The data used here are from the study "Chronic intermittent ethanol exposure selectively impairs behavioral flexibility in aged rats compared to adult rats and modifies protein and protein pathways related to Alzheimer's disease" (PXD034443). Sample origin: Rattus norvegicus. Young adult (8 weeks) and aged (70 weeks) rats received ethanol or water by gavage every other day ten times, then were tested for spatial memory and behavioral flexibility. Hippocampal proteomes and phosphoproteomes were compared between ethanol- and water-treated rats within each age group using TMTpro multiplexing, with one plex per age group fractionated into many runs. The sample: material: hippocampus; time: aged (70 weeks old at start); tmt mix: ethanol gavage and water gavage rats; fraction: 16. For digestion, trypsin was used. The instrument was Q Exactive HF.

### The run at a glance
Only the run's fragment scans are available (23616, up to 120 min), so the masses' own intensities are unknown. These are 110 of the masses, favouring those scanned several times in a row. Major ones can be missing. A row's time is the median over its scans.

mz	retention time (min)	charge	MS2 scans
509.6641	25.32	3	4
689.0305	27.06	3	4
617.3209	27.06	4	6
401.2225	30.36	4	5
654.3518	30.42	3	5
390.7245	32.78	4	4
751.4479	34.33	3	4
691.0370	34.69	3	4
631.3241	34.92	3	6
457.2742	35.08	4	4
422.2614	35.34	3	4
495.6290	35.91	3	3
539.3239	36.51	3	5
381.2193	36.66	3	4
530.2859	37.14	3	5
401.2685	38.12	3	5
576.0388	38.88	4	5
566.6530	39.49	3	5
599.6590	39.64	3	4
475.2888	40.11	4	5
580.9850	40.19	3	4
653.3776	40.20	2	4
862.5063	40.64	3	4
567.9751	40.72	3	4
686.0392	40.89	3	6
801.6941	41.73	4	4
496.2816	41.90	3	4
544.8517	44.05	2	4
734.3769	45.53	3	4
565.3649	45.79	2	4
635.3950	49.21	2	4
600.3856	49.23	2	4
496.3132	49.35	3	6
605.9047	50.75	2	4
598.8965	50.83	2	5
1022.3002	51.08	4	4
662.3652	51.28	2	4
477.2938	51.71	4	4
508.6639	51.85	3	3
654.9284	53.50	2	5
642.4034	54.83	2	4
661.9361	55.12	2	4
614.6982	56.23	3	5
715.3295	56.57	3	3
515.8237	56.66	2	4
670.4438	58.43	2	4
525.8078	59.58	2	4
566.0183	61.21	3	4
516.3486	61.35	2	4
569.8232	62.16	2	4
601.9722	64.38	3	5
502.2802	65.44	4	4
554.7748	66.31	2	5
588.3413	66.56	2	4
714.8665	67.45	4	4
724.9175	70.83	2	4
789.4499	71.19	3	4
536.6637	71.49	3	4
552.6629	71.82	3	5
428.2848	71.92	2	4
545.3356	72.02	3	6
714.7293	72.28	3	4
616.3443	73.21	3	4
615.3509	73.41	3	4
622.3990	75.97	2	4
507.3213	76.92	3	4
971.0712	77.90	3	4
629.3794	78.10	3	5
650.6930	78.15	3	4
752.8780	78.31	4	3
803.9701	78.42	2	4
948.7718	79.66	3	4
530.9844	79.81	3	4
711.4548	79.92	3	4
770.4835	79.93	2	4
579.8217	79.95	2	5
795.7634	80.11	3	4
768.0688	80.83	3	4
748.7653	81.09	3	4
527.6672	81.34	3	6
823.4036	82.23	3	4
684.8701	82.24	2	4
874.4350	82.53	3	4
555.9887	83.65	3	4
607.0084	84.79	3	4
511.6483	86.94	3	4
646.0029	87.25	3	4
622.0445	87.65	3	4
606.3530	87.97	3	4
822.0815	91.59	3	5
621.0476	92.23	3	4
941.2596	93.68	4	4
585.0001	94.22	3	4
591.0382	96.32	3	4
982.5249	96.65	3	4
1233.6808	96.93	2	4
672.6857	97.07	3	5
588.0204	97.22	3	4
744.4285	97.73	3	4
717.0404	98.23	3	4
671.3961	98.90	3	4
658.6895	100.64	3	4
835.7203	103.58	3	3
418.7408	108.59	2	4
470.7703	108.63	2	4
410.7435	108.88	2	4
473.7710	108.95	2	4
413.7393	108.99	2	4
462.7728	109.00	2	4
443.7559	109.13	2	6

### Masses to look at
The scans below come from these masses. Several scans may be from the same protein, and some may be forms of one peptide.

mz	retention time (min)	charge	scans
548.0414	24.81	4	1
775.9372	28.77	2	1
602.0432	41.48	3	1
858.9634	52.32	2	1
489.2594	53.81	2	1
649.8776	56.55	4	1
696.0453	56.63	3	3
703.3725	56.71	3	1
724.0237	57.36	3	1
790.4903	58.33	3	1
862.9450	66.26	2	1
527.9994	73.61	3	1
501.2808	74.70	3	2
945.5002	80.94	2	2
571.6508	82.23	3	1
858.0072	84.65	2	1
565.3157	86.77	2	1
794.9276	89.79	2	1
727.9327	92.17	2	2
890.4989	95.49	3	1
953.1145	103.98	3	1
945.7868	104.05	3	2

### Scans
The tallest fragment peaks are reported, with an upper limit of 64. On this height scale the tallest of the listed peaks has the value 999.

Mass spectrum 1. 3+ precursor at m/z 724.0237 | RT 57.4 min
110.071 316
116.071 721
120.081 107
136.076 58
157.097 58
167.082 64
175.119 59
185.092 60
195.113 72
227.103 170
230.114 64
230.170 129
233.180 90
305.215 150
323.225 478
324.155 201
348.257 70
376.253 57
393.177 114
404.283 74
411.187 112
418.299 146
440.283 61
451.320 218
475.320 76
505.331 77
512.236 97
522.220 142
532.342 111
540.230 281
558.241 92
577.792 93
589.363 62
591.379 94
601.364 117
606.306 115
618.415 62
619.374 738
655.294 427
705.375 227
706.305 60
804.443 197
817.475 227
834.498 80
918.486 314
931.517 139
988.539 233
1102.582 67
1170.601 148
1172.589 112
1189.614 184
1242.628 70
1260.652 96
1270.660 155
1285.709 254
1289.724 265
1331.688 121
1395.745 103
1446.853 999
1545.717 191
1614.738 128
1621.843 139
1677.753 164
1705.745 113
Best hit: (+304.21)-LGGSPTNGNSAAPSPPESEP, near certain, 99%
Assigned peaks: 116.071 (y1); 227.103 (y2-H2O); 230.114 (internal SAA); 305.215 (cleaved tag); 324.155 (internal PPE); 411.187 (internal SPPE); 418.299 (b1); 475.320 (b2); 532.342 (b3); 540.230 (y5-H2O); 558.241 (y5); 591.379 (a4); 601.364 (b4-H2O); 619.374 (b4); 655.294 (y6); 817.475 (b6); 931.517 (b7); 988.539 (b8); 1102.582 (b9); 1172.589 (b10-NH3); 1189.614 (b10); 1260.652 (b11); 1331.688 (b12)

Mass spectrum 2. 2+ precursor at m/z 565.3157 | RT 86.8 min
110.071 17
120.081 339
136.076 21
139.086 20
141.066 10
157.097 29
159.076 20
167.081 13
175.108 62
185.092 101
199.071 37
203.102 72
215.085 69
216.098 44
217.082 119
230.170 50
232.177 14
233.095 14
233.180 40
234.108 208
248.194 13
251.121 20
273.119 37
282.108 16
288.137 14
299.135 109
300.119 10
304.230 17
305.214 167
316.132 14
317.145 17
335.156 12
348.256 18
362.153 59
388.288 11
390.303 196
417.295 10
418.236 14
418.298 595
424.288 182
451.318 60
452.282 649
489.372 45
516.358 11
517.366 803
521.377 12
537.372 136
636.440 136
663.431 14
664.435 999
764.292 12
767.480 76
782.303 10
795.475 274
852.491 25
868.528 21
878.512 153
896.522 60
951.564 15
Best hit: (+304.21)-IVFMTTN, very likely, 85% / (+304.21)-LVFMTTN, long shot, 10%
The I/L forms fit the peaks equally well.
Assigned peaks (best match): 120.081 (imm F); 175.108 (internal TT-CO); 185.092 (internal TT-H2O); 203.102 (internal TT); 215.085 (internal MT-H2O); 216.098 (y2-H2O); 217.082 (y2-NH3); 233.095 (internal MT); 234.108 (y2); 305.214 (cleaved tag); 317.145 (y3-H2O); 335.156 (y3); 390.303 (a1); 418.298 (b1); 489.372 (a2); 517.366 (b2); 636.440 (a3); 664.435 (b3); 767.480 (a4); 795.475 (b4); 868.528 (a5); 878.512 (b5-H2O); 896.522 (b5)

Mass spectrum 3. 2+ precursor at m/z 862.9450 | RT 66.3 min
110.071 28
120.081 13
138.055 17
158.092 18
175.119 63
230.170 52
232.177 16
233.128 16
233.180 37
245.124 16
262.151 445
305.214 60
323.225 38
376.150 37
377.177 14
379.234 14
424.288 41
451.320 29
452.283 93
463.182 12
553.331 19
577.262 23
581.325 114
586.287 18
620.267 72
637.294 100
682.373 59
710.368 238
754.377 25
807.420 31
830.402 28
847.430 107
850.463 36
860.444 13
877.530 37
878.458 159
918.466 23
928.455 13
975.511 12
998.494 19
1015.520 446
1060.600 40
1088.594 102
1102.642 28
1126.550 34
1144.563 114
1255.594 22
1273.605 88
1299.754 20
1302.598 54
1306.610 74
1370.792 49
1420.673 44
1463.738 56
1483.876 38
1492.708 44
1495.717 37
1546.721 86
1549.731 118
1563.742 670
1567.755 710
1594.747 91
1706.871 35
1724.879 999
Best hit: (+304.21)-FEEPAPLPYDSR, near certain, 99%
Assigned peaks: 120.081 (imm F); 158.092 (y1-NH3); 175.119 (y1); 245.124 (y2-NH3); 262.151 (y2); 305.214 (cleaved tag); 376.150 (internal PYD); 377.177 (y3); 379.234 (internal PAPL); 424.288 (a1); 452.283 (b1); 463.182 (internal PYDS); 553.331 (a2); 581.325 (b2); 586.287 (internal PLPYD); 620.267 (y5-NH3); 637.294 (y5); 682.373 (a3); 710.368 (b3); 807.420 (b4); 830.402 (y7-NH3); 847.430 (y7); 850.463 (a5); 860.444 (b5-H2O); 878.458 (b5); 918.466 (y8); 975.511 (b6); 998.494 (y9-NH3); 1015.520 (y9); 1060.600 (a7); 1088.594 (b7); 1126.550 (y10-H2O); 1144.563 (y10); 1255.594 (y11-H2O); 1273.605 (y11); 1463.738 (b10); 1724.879 (p)

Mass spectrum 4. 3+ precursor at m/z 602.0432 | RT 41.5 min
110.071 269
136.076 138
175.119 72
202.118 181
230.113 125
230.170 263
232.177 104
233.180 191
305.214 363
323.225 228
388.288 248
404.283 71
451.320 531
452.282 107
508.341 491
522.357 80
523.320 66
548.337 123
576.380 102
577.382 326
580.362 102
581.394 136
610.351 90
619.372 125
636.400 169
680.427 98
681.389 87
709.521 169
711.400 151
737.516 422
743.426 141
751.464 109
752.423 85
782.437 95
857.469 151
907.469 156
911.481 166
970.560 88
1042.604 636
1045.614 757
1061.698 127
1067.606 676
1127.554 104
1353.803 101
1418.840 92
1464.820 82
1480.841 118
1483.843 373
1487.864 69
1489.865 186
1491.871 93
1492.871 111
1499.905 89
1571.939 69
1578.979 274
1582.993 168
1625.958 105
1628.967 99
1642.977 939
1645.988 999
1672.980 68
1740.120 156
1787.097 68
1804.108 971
Best hit: (+304.21)-K(+304.21)PLNYEK(+304.21), near certain, 99%
Assigned peaks: 136.076 (imm Y); 305.214 (cleaved tag); 451.320 (y1); 580.362 (y2); 709.521 (a1); 737.516 (b1); 743.426 (y3); 857.469 (y4); 970.560 (y5); 1061.698 (b4); 1067.606 (y6); 1353.803 (b6); 1804.108 (p)

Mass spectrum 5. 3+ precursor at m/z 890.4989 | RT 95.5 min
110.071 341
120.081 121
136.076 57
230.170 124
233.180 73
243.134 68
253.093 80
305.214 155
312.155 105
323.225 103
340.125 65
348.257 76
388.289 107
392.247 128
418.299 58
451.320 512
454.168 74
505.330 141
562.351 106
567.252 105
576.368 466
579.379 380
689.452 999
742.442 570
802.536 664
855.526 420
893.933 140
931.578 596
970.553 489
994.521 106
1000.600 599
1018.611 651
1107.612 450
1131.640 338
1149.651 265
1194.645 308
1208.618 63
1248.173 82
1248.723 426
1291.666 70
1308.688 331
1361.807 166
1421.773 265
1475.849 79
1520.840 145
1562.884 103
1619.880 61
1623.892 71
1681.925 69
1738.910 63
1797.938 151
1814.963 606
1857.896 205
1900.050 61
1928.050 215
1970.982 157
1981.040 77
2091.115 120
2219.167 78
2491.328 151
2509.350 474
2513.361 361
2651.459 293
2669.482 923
Best hit: (+304.21)-SLAILESMVLNSHDLYQK(+304.21), near certain, 99%
Assigned peaks: 110.071 (imm H); 136.076 (imm Y); 243.134 (internal LE); 253.093 (internal HD); 305.214 (cleaved tag); 340.125 (internal SHD); 392.247 (b1); 451.320 (y1); 454.168 (internal NSHD); 505.330 (b2); 562.351 (y2-NH3); 576.368 (b3); 579.379 (y2); 689.452 (b4); 742.442 (y3); 802.536 (b5); 855.526 (y4); 931.578 (b6); 970.553 (y5); 1000.600 (b7-H2O); 1018.611 (b7); 1107.612 (y6); 1131.640 (b8-H2O); 1149.651 (b8); 1194.645 (y7); 1248.723 (b9); 1291.666 (y8-NH3); 1308.688 (y8); 1361.807 (b10); 1421.773 (y9); 1475.849 (b11); 1520.840 (y10); 1562.884 (b12); 1681.925 (b13-H2O); 1738.910 (y12); 1797.938 (b14-NH3); 1814.963 (b14); 1900.050 (a15); 1928.050 (b15); 1981.040 (y14); 2091.115 (b16); 2219.167 (b17); 2669.482 (p)

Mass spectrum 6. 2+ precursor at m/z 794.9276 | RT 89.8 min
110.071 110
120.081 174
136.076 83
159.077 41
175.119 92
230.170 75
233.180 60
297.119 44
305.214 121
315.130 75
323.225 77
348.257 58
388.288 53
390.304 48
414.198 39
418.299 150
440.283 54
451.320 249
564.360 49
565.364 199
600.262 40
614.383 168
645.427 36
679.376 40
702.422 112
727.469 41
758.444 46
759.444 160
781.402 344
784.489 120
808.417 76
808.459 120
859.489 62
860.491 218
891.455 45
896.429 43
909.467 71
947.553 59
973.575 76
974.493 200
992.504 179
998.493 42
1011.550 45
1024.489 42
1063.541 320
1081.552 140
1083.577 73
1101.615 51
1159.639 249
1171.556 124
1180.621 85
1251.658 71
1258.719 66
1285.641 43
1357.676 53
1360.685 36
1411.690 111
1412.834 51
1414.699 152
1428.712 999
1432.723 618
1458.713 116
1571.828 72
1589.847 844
Best hit: (+304.21)-LFQDFQMLSR, near certain, 99%
Assigned peaks: 120.081 (imm F); 175.119 (y1); 305.214 (cleaved tag); 390.304 (a1); 418.299 (b1); 565.364 (b2); 781.402 (y6); 808.459 (b4); 896.429 (y7); 1024.489 (y8); 1083.577 (b6); 1171.556 (y9)

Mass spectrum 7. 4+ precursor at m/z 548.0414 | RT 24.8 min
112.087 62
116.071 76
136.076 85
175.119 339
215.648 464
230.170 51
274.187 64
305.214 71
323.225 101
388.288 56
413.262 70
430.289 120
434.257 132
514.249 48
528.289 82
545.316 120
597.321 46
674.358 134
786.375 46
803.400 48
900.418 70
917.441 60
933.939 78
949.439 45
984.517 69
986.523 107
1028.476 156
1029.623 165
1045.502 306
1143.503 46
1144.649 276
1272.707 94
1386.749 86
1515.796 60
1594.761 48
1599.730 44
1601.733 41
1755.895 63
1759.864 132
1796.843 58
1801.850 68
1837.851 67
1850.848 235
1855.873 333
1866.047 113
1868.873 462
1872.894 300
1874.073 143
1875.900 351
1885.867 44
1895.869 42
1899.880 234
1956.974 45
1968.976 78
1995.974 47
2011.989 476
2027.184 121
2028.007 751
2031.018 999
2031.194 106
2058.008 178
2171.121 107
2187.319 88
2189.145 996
Best hit: (+304.21)-EYK(+304.21)DQNEEDVRR, near certain, 99%
Assigned peaks: 112.087 (imm R-NH3); 136.076 (imm Y); 175.119 (y1); 215.648 (y3(2+)); 305.214 (cleaved tag); 413.262 (y3-NH3); 430.289 (y3); 434.257 (b1); 514.249 (y8-H2O(2+)); 528.289 (y4-NH3); 545.316 (y4); 597.321 (b2); 674.358 (y5); 786.375 (y6-NH3); 803.400 (y6); 900.418 (y7-NH3); 917.441 (y7); 1028.476 (y8-NH3); 1029.623 (b3); 1045.502 (y8); 1143.503 (y9-NH3); 1144.649 (b4); 1272.707 (b5); 1386.749 (b6); 1515.796 (b7); 1755.895 (y11); 1759.864 (b9); 2189.145 (p)

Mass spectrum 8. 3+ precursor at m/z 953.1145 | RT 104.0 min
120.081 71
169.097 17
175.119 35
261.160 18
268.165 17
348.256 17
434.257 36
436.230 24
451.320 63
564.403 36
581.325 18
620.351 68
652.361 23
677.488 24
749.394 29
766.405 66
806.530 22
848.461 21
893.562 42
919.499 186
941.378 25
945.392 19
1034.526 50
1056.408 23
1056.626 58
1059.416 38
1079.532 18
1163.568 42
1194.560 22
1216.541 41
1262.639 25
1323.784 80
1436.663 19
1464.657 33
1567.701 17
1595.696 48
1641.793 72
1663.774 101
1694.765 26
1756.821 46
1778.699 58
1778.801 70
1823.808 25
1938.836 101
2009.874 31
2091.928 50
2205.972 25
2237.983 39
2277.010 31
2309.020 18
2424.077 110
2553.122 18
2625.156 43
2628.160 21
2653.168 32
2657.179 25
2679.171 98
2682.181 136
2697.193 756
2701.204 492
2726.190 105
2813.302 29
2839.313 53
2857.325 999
Best hit: (+304.21)-EFANPTDDTFMVEDAVEAIGFGR with a sodium ion in place of a proton (+21.982 Da) (unlocalised), very likely, 90%
Assigned peaks: 120.081 (imm F); 175.119 (y1); 434.257 (b1); 436.230 (y4); 581.325 (b2); 620.351 (y6); 652.361 (b3); 749.394 (y7); 766.405 (b4); 848.461 (y8); 919.499 (y9); 1034.526 (y10); 1079.532 (b7); 1163.568 (y11); 1216.541 (b8); 1262.639 (y12); 1436.663 (a10); 1464.657 (b10); 1567.701 (a11); 1595.696 (b11); 1641.793 (y15); 1694.765 (b12); 1778.801 (y16); 1823.808 (b13); 1938.836 (b14); 2009.874 (b15); 2091.928 (y19); 2205.972 (y20); 2237.983 (b17); 2277.010 (y21); 2309.020 (b18); 2424.077 (y22); 2857.325 (p)

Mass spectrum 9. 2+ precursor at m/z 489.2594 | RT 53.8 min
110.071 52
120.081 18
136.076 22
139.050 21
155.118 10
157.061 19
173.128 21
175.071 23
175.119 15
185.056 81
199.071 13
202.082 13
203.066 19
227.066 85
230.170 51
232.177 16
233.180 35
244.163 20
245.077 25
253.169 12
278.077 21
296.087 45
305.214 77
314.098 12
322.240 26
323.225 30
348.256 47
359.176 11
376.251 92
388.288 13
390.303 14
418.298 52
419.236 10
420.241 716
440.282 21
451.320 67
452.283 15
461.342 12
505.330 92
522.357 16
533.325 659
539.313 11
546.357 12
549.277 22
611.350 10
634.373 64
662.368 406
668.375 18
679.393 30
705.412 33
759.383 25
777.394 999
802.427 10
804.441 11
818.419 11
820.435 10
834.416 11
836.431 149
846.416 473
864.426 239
Best hit: unassigned

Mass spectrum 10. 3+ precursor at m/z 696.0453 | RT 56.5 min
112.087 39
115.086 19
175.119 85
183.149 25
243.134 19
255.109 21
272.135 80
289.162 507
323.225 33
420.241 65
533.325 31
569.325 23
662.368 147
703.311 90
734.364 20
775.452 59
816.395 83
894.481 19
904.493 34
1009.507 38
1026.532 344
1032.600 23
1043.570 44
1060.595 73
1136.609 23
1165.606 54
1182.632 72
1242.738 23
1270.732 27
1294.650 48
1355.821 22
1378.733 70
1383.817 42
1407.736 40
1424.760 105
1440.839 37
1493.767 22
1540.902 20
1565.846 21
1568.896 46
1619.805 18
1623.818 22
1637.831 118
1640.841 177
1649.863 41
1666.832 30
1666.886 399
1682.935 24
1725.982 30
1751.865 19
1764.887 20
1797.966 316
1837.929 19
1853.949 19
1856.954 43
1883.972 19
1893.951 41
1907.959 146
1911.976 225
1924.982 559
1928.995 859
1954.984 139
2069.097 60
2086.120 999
Best hit: (+304.21)-DLEIERPILGQNDNR, near certain, 99%
Assigned peaks: 112.087 (imm R-NH3); 175.119 (y1); 243.134 (internal LE); 272.135 (y2-NH3); 289.162 (y2); 420.241 (b1); 533.325 (b2); 662.368 (b3); 703.311 (y6); 775.452 (b4); 816.395 (y7); 904.493 (b5); 1009.507 (y9-NH3); 1026.532 (y9); 1032.600 (a6); 1043.570 (b6-NH3); 1060.595 (b6); 1165.606 (y10-NH3); 1182.632 (y10); 1242.738 (a8); 1270.732 (b8); 1294.650 (y11-NH3); 1355.821 (a9); 1383.817 (b9); 1407.736 (y12-NH3); 1424.760 (y12); 1440.839 (b10); 1540.902 (a11); 1568.896 (b11); 1649.863 (y14-NH3); 1666.886 (y14); 1682.935 (b12); 1797.966 (b13); 2086.120 (p)

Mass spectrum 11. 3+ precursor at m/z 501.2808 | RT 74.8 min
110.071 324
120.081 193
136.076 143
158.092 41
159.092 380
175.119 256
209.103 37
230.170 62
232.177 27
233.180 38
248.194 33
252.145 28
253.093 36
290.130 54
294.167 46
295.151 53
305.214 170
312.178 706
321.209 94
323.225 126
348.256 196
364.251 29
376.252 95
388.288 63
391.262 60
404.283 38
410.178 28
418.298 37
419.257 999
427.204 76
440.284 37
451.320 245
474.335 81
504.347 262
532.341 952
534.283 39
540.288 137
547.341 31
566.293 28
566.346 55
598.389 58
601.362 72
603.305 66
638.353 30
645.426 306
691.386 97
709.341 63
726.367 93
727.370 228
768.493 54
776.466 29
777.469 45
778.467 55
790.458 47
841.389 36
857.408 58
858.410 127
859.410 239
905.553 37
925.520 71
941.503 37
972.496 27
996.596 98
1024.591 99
Best hit: (+304.21)-NIIMWLDHR, near certain, 99%
Assigned peaks: 110.071 (imm H); 158.092 (y1-NH3); 159.092 (imm W); 175.119 (y1); 253.093 (internal DH); 294.167 (y2-H2O); 295.151 (y2-NH3); 305.214 (cleaved tag); 312.178 (y2); 391.262 (a1); 410.178 (y3-NH3); 419.257 (b1); 427.204 (y3); 504.347 (a2); 532.341 (b2); 540.288 (y4); 645.426 (b3); 709.341 (y5-NH3); 726.367 (y5); 776.466 (b4); 857.408 (y6)

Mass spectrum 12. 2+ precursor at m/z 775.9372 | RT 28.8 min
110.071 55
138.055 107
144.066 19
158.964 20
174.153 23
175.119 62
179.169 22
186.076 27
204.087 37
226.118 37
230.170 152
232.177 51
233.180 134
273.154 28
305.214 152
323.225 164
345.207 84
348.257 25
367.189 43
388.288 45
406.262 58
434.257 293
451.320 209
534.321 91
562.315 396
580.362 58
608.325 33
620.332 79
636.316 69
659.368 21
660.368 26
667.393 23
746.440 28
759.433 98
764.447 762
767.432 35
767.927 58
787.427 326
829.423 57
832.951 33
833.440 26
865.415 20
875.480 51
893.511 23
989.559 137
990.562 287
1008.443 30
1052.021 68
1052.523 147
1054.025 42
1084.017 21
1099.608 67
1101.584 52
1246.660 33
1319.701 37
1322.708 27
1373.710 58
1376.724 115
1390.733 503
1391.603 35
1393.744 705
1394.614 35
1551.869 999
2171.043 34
Best hit: (+304.21)-EQPQPSEK(+304.21), near certain, 99%
Assigned peaks: 305.214 (cleaved tag); 406.262 (a1); 434.257 (b1); 451.320 (y1); 534.321 (a2); 562.315 (b2); 580.362 (y2); 659.368 (b3); 667.393 (y3); 746.440 (y4-H2O); 759.433 (a4); 764.447 (y4); 787.427 (b4); 875.480 (y5-NH3); 989.559 (y6); 1099.608 (y7-H2O)

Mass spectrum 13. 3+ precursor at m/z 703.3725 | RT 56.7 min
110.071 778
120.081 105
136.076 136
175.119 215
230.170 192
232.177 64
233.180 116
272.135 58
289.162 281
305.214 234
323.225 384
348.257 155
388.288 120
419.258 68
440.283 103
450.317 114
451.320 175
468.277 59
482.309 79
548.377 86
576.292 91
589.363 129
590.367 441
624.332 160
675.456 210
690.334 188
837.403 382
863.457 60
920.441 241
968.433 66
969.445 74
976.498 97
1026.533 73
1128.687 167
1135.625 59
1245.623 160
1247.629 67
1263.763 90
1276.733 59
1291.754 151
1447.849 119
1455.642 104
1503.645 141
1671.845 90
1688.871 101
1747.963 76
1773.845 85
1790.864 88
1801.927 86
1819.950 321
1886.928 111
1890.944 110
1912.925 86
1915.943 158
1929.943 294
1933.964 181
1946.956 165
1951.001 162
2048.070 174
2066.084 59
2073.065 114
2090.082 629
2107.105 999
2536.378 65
Best hit: none found

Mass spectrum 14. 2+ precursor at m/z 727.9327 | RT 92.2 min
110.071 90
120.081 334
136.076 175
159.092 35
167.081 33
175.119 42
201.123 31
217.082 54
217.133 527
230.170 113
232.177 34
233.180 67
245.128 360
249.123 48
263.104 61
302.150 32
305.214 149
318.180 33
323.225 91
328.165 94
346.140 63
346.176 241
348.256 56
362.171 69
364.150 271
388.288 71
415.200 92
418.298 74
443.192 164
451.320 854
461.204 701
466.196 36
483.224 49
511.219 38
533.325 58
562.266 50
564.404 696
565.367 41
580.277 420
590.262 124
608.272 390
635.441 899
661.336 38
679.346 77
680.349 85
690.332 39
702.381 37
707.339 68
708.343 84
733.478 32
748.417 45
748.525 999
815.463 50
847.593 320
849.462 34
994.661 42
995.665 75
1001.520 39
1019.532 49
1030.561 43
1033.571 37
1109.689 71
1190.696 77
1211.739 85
Best hit: PFTDFVLALK(+304.21), near certain, 99%
Assigned peaks: 120.081 (imm F); 217.082 (internal TD); 217.133 (a2); 245.128 (b2); 249.123 (internal FT); 263.104 (internal DF); 305.214 (cleaved tag); 318.180 (a3); 328.165 (b3-H2O); 346.140 (internal FTD-H2O); 346.176 (b3); 362.171 (internal DFV); 364.150 (internal FTD); 443.192 (b4-H2O); 451.320 (y1); 461.204 (b4); 511.219 (internal FTDF); 564.404 (y2); 580.277 (a5); 590.262 (b5-H2O); 608.272 (b5); 635.441 (y3); 679.346 (a6); 707.339 (b6); 748.525 (y4); 847.593 (y5); 994.661 (y6); 1109.689 (y7)

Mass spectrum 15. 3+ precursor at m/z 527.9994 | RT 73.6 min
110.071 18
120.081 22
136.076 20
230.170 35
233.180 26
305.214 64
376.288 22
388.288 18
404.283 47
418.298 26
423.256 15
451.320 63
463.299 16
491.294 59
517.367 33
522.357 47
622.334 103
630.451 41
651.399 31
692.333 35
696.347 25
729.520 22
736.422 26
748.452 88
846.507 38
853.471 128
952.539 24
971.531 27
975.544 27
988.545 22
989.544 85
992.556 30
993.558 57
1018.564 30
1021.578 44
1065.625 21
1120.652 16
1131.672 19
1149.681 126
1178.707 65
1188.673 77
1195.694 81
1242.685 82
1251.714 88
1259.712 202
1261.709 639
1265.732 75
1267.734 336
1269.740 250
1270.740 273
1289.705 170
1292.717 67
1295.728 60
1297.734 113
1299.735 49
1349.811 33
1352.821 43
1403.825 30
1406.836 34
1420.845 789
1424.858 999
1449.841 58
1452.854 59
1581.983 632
Best hit: (+304.21)-VLLVPGPEK(+304.21) with a sodium ion in place of a proton (+21.982 Da); the site is not settled, toss-up, 40%
Assigned peaks: 305.214 (cleaved tag); 376.288 (a1); 404.283 (b1); 451.320 (y1); 517.367 (b2); 630.451 (b3); 729.520 (b4); 853.471 (y5); 952.539 (y6); 1065.625 (y7); 1131.672 (b8); 1178.707 (y8); 1581.983 (p)

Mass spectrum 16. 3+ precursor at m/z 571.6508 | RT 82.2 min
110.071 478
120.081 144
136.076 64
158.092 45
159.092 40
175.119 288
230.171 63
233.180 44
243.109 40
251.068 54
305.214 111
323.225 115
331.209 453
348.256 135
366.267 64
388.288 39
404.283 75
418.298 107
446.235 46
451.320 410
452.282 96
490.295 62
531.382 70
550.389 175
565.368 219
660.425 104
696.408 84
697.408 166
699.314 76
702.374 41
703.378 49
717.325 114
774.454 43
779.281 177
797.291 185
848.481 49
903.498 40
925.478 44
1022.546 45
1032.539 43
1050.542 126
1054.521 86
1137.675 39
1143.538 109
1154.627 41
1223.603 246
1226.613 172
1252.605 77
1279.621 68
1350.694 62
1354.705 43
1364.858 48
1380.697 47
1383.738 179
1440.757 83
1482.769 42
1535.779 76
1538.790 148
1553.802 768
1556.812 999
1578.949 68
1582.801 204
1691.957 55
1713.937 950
Best hit: (+304.21)-LLEEETLIDGVR, carrying a sodium ion in place of a proton (+21.982 Da) at an undetermined site, toss-up, 40%
Assigned peaks: 158.092 (y1-NH3); 175.119 (y1); 305.214 (cleaved tag); 331.209 (y3); 418.298 (b1); 446.235 (y4); 531.382 (b2); 660.425 (b3); 1154.627 (b7)

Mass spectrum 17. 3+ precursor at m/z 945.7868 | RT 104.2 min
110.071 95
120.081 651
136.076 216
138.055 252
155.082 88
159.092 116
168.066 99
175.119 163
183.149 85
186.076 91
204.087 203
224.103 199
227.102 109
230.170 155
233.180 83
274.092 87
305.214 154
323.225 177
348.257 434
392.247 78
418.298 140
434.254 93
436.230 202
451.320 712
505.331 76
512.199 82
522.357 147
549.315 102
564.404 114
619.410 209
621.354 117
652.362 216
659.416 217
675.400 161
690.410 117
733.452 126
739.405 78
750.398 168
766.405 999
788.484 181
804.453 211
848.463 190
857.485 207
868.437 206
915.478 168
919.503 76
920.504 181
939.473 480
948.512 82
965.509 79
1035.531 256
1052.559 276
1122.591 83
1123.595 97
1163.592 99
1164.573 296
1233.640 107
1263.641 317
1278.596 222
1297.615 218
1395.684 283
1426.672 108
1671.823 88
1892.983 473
Relative to scan 8, this peptide measures about 21.98 Da lighter. Shared peaks include that scan's b1, b3, b4, y1, y4, y8 and y9.
Best hit: (+304.21)-EFANPTDDTFMVEDAVEAIGFGR, very likely, 90%
Assigned peaks: 120.081 (imm F); 175.119 (y1); 305.214 (cleaved tag); 434.254 (b1); 436.230 (y4); 549.315 (y5); 652.362 (b3); 766.405 (b4); 848.463 (y8); 919.503 (y9)

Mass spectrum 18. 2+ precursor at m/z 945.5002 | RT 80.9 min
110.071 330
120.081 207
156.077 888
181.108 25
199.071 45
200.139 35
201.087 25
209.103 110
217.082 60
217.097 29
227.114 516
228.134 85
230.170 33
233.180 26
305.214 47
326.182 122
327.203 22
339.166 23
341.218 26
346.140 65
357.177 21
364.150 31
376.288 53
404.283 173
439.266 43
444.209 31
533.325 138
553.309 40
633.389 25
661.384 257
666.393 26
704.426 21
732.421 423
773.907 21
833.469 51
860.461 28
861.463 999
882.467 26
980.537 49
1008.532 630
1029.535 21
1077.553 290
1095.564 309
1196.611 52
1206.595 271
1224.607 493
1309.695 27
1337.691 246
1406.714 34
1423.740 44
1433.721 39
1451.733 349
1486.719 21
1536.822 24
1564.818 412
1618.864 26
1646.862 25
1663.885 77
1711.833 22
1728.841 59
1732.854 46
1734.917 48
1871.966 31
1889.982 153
Best hit: no confident match

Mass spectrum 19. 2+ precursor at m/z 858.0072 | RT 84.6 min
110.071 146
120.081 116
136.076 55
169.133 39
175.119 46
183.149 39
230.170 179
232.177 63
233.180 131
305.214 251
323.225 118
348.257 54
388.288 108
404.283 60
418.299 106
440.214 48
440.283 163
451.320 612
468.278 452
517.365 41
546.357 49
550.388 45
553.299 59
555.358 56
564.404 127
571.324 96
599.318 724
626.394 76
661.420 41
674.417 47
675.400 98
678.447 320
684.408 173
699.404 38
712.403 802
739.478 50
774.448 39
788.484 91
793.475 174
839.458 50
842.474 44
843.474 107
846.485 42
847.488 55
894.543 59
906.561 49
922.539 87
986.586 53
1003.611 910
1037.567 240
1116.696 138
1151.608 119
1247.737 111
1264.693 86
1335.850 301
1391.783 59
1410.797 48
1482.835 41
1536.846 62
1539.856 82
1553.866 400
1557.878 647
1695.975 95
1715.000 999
Best hit: (+304.21)-YMLPLDNLK(+304.21), near certain, 99%
Assigned peaks: 136.076 (imm Y); 305.214 (cleaved tag); 440.214 (internal PLDN); 440.283 (a1); 451.320 (y1); 468.278 (b1); 553.299 (internal PLDNL); 564.404 (y2); 571.324 (a2); 599.318 (b2); 661.420 (y3-NH3); 678.447 (y3); 684.408 (a3); 712.403 (b3); 793.475 (y4); 894.543 (a5); 906.561 (y5); 922.539 (b5); 986.586 (y6-NH3); 1003.611 (y6); 1037.567 (b6); 1116.696 (y7); 1151.608 (b7); 1247.737 (y8); 1264.693 (b8); 1715.000 (p)

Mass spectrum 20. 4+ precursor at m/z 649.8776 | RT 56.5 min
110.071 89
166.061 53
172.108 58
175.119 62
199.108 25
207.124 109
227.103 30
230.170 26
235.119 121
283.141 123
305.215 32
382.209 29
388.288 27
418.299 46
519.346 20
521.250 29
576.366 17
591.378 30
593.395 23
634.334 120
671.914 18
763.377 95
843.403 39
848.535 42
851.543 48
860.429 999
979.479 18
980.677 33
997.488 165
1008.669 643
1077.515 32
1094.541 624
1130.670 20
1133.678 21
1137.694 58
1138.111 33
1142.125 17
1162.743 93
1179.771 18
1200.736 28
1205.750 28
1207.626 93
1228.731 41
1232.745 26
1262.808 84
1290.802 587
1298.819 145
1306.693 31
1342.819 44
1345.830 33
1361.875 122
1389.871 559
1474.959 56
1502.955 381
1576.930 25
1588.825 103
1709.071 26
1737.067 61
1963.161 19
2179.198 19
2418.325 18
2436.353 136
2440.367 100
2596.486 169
Best hit: (+304.21)-LTGK(+304.21)PGQVLPHPELC(+57.02)SVR, near certain, 99%
Assigned peaks: 110.071 (imm H); 172.108 (y3-H2O(2+)); 175.119 (y1); 199.108 (internal PE-CO); 207.124 (internal PH-CO); 227.103 (internal PE); 235.119 (internal PH); 283.141 (internal PGQ); 305.215 (cleaved tag); 382.209 (internal PGQV); 418.299 (b1); 519.346 (b2); 521.250 (y4); 576.366 (b3); 591.378 (internal TGK(+304.21)); 634.334 (y5); 763.377 (y6); 843.403 (y7-NH3); 860.429 (y7); 979.479 (y8-H2O); 980.677 (a4); 997.488 (y8); 1008.669 (b4); 1077.515 (y9-NH3); 1094.541 (y9); 1162.743 (b6); 1207.626 (y10); 1262.808 (a7); 1290.802 (b7); 1306.693 (y11); 1361.875 (a8); 1389.871 (b8); 1474.959 (a9); 1502.955 (b9); 1588.825 (y14); 1709.071 (a11); 1737.067 (b11); 1963.161 (b13); 2179.198 (y17); 2596.486 (p)

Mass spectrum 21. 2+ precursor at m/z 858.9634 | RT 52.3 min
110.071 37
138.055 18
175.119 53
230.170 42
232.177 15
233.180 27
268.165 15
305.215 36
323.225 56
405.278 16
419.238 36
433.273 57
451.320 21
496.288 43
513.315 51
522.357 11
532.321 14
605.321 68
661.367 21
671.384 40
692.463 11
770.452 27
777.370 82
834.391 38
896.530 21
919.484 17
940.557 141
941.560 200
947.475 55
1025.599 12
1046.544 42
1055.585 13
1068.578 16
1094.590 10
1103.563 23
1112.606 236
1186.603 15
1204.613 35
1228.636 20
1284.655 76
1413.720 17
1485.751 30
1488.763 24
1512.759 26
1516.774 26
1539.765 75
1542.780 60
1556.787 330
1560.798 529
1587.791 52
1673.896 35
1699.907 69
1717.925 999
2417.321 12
Best hit: (+304.21)-QGDGDGLVGTPGLAR, near certain, 99%
Assigned peaks: 175.119 (y1); 268.165 (internal PGL); 305.215 (cleaved tag); 405.278 (a1); 433.273 (b1); 496.288 (y5-NH3); 513.315 (y5); 605.321 (b3); 671.384 (y7); 770.452 (y8); 777.370 (b5); 834.391 (b6); 919.484 (a7); 940.557 (y10); 947.475 (b7); 1046.544 (b8); 1055.585 (y11); 1094.590 (y12-H2O); 1103.563 (b9); 1112.606 (y12); 1186.603 (b10-H2O); 1204.613 (b10); 1284.655 (y14)

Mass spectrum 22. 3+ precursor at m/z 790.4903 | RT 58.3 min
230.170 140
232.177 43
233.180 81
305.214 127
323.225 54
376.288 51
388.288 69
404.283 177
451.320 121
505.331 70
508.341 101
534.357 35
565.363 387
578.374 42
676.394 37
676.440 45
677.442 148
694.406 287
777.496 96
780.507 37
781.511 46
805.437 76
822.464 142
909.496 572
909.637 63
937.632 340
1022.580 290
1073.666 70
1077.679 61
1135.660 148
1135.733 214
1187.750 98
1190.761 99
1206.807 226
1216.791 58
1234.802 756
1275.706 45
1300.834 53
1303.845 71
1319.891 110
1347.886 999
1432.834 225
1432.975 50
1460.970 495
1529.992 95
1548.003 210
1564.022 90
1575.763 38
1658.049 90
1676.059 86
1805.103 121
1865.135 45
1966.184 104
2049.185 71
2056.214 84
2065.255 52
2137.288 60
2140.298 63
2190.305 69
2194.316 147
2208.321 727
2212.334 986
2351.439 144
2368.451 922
Best hit: (+304.21)-VTK(+304.21)PTVIISQEGGK(+304.21), near certain, 99%
Assigned peaks: 305.214 (cleaved tag); 376.288 (a1); 404.283 (b1); 451.320 (y1); 505.331 (b2); 508.341 (y2); 534.357 (internal TK(+304.21)); 565.363 (y3); 676.394 (y4-H2O); 694.406 (y4); 805.437 (y5-NH3); 822.464 (y5); 909.496 (y6); 909.637 (a3); 937.632 (b3); 1022.580 (y7); 1135.660 (y8); 1135.733 (b5); 1206.807 (a6); 1216.791 (b6-H2O); 1234.802 (b6); 1319.891 (a7); 1347.886 (b7); 1432.834 (y11); 1432.975 (a8); 1460.970 (b8); 1529.992 (b9-H2O); 1548.003 (b9); 1658.049 (b10-H2O); 1676.059 (b10); 1805.103 (b11); 1865.135 (y12); 1966.184 (y13)

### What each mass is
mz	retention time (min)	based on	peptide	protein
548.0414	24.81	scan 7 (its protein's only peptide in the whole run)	(+304.21)-EYK(+304.21)DQNEEDVRR	Ctss (rests on one peptide)
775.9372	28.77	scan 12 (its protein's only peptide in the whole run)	(+304.21)-EQPQPSEK(+304.21)	Gprin1 (rests on one peptide)
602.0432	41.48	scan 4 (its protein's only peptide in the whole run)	(+304.21)-K(+304.21)PLNYEK(+304.21)	Cdh18 (rests on one peptide)
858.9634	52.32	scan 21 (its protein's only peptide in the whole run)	(+304.21)-QGDGDGLVGTPGLAR	Plekhm2 (rests on one peptide)
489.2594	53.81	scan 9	no label	-
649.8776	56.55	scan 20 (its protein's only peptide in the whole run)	(+304.21)-LTGK(+304.21)PGQVLPHPELC(+57.02)SVR	Smyd5 (rests on one peptide)
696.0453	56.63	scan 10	(+304.21)-DLEIERPILGQNDNR	Ndrg3
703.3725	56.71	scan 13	no label	-
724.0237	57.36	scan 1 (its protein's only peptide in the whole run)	(+304.21)-LGGSPTNGNSAAPSPPESEP	Nudt11 (rests on one peptide)
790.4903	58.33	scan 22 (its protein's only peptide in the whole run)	(+304.21)-VTK(+304.21)PTVIISQEGGK(+304.21)	Fabp7 (rests on one peptide)
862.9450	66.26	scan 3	(+304.21)-FEEPAPLPYDSR	Tjp1
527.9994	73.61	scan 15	(+304.21)-VLLVPGPEK(+304.21) + a sodium ion in place of a proton (+21.982 Da) (site open) (only a guess)	Vat1, if the peptide is right
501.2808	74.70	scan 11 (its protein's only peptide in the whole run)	(+304.21)-NIIMWLDHR	Fggy (rests on one peptide)
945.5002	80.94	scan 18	no label	-
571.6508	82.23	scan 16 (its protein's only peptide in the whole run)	(+304.21)-LLEEETLIDGVR + a sodium ion in place of a proton (+21.982 Da) (site open) (only a guess)	Cyp46a1, if the peptide is right (rests on one peptide)
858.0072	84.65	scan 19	(+304.21)-YMLPLDNLK(+304.21)	Dnm2 (or a close relative)
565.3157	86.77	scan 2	(+304.21)-IVFMTTN	Bcs1l
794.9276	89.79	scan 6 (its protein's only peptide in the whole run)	(+304.21)-LFQDFQMLSR	Atrx (rests on one peptide)
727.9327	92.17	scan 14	PFTDFVLALK(+304.21)	Bcs1l
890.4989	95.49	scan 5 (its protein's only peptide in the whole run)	(+304.21)-SLAILESMVLNSHDLYQK(+304.21)	Elmo1 (rests on one peptide)
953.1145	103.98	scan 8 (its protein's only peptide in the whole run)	(+304.21)-EFANPTDDTFMVEDAVEAIGFGR with a sodium ion in place of a proton (+21.982 Da) (unlocalised)	Svop (rests on one peptide)
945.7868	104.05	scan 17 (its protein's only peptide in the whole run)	(+304.21)-EFANPTDDTFMVEDAVEAIGFGR	Svop (rests on one peptide)

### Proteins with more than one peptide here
- Scans 2 and 14: 2 peptides of Mitochondrial chaperone BCS1 (Bcs1l, A6JVV4). These scans cover residues 2-11 and 326-332 of its 418 residues.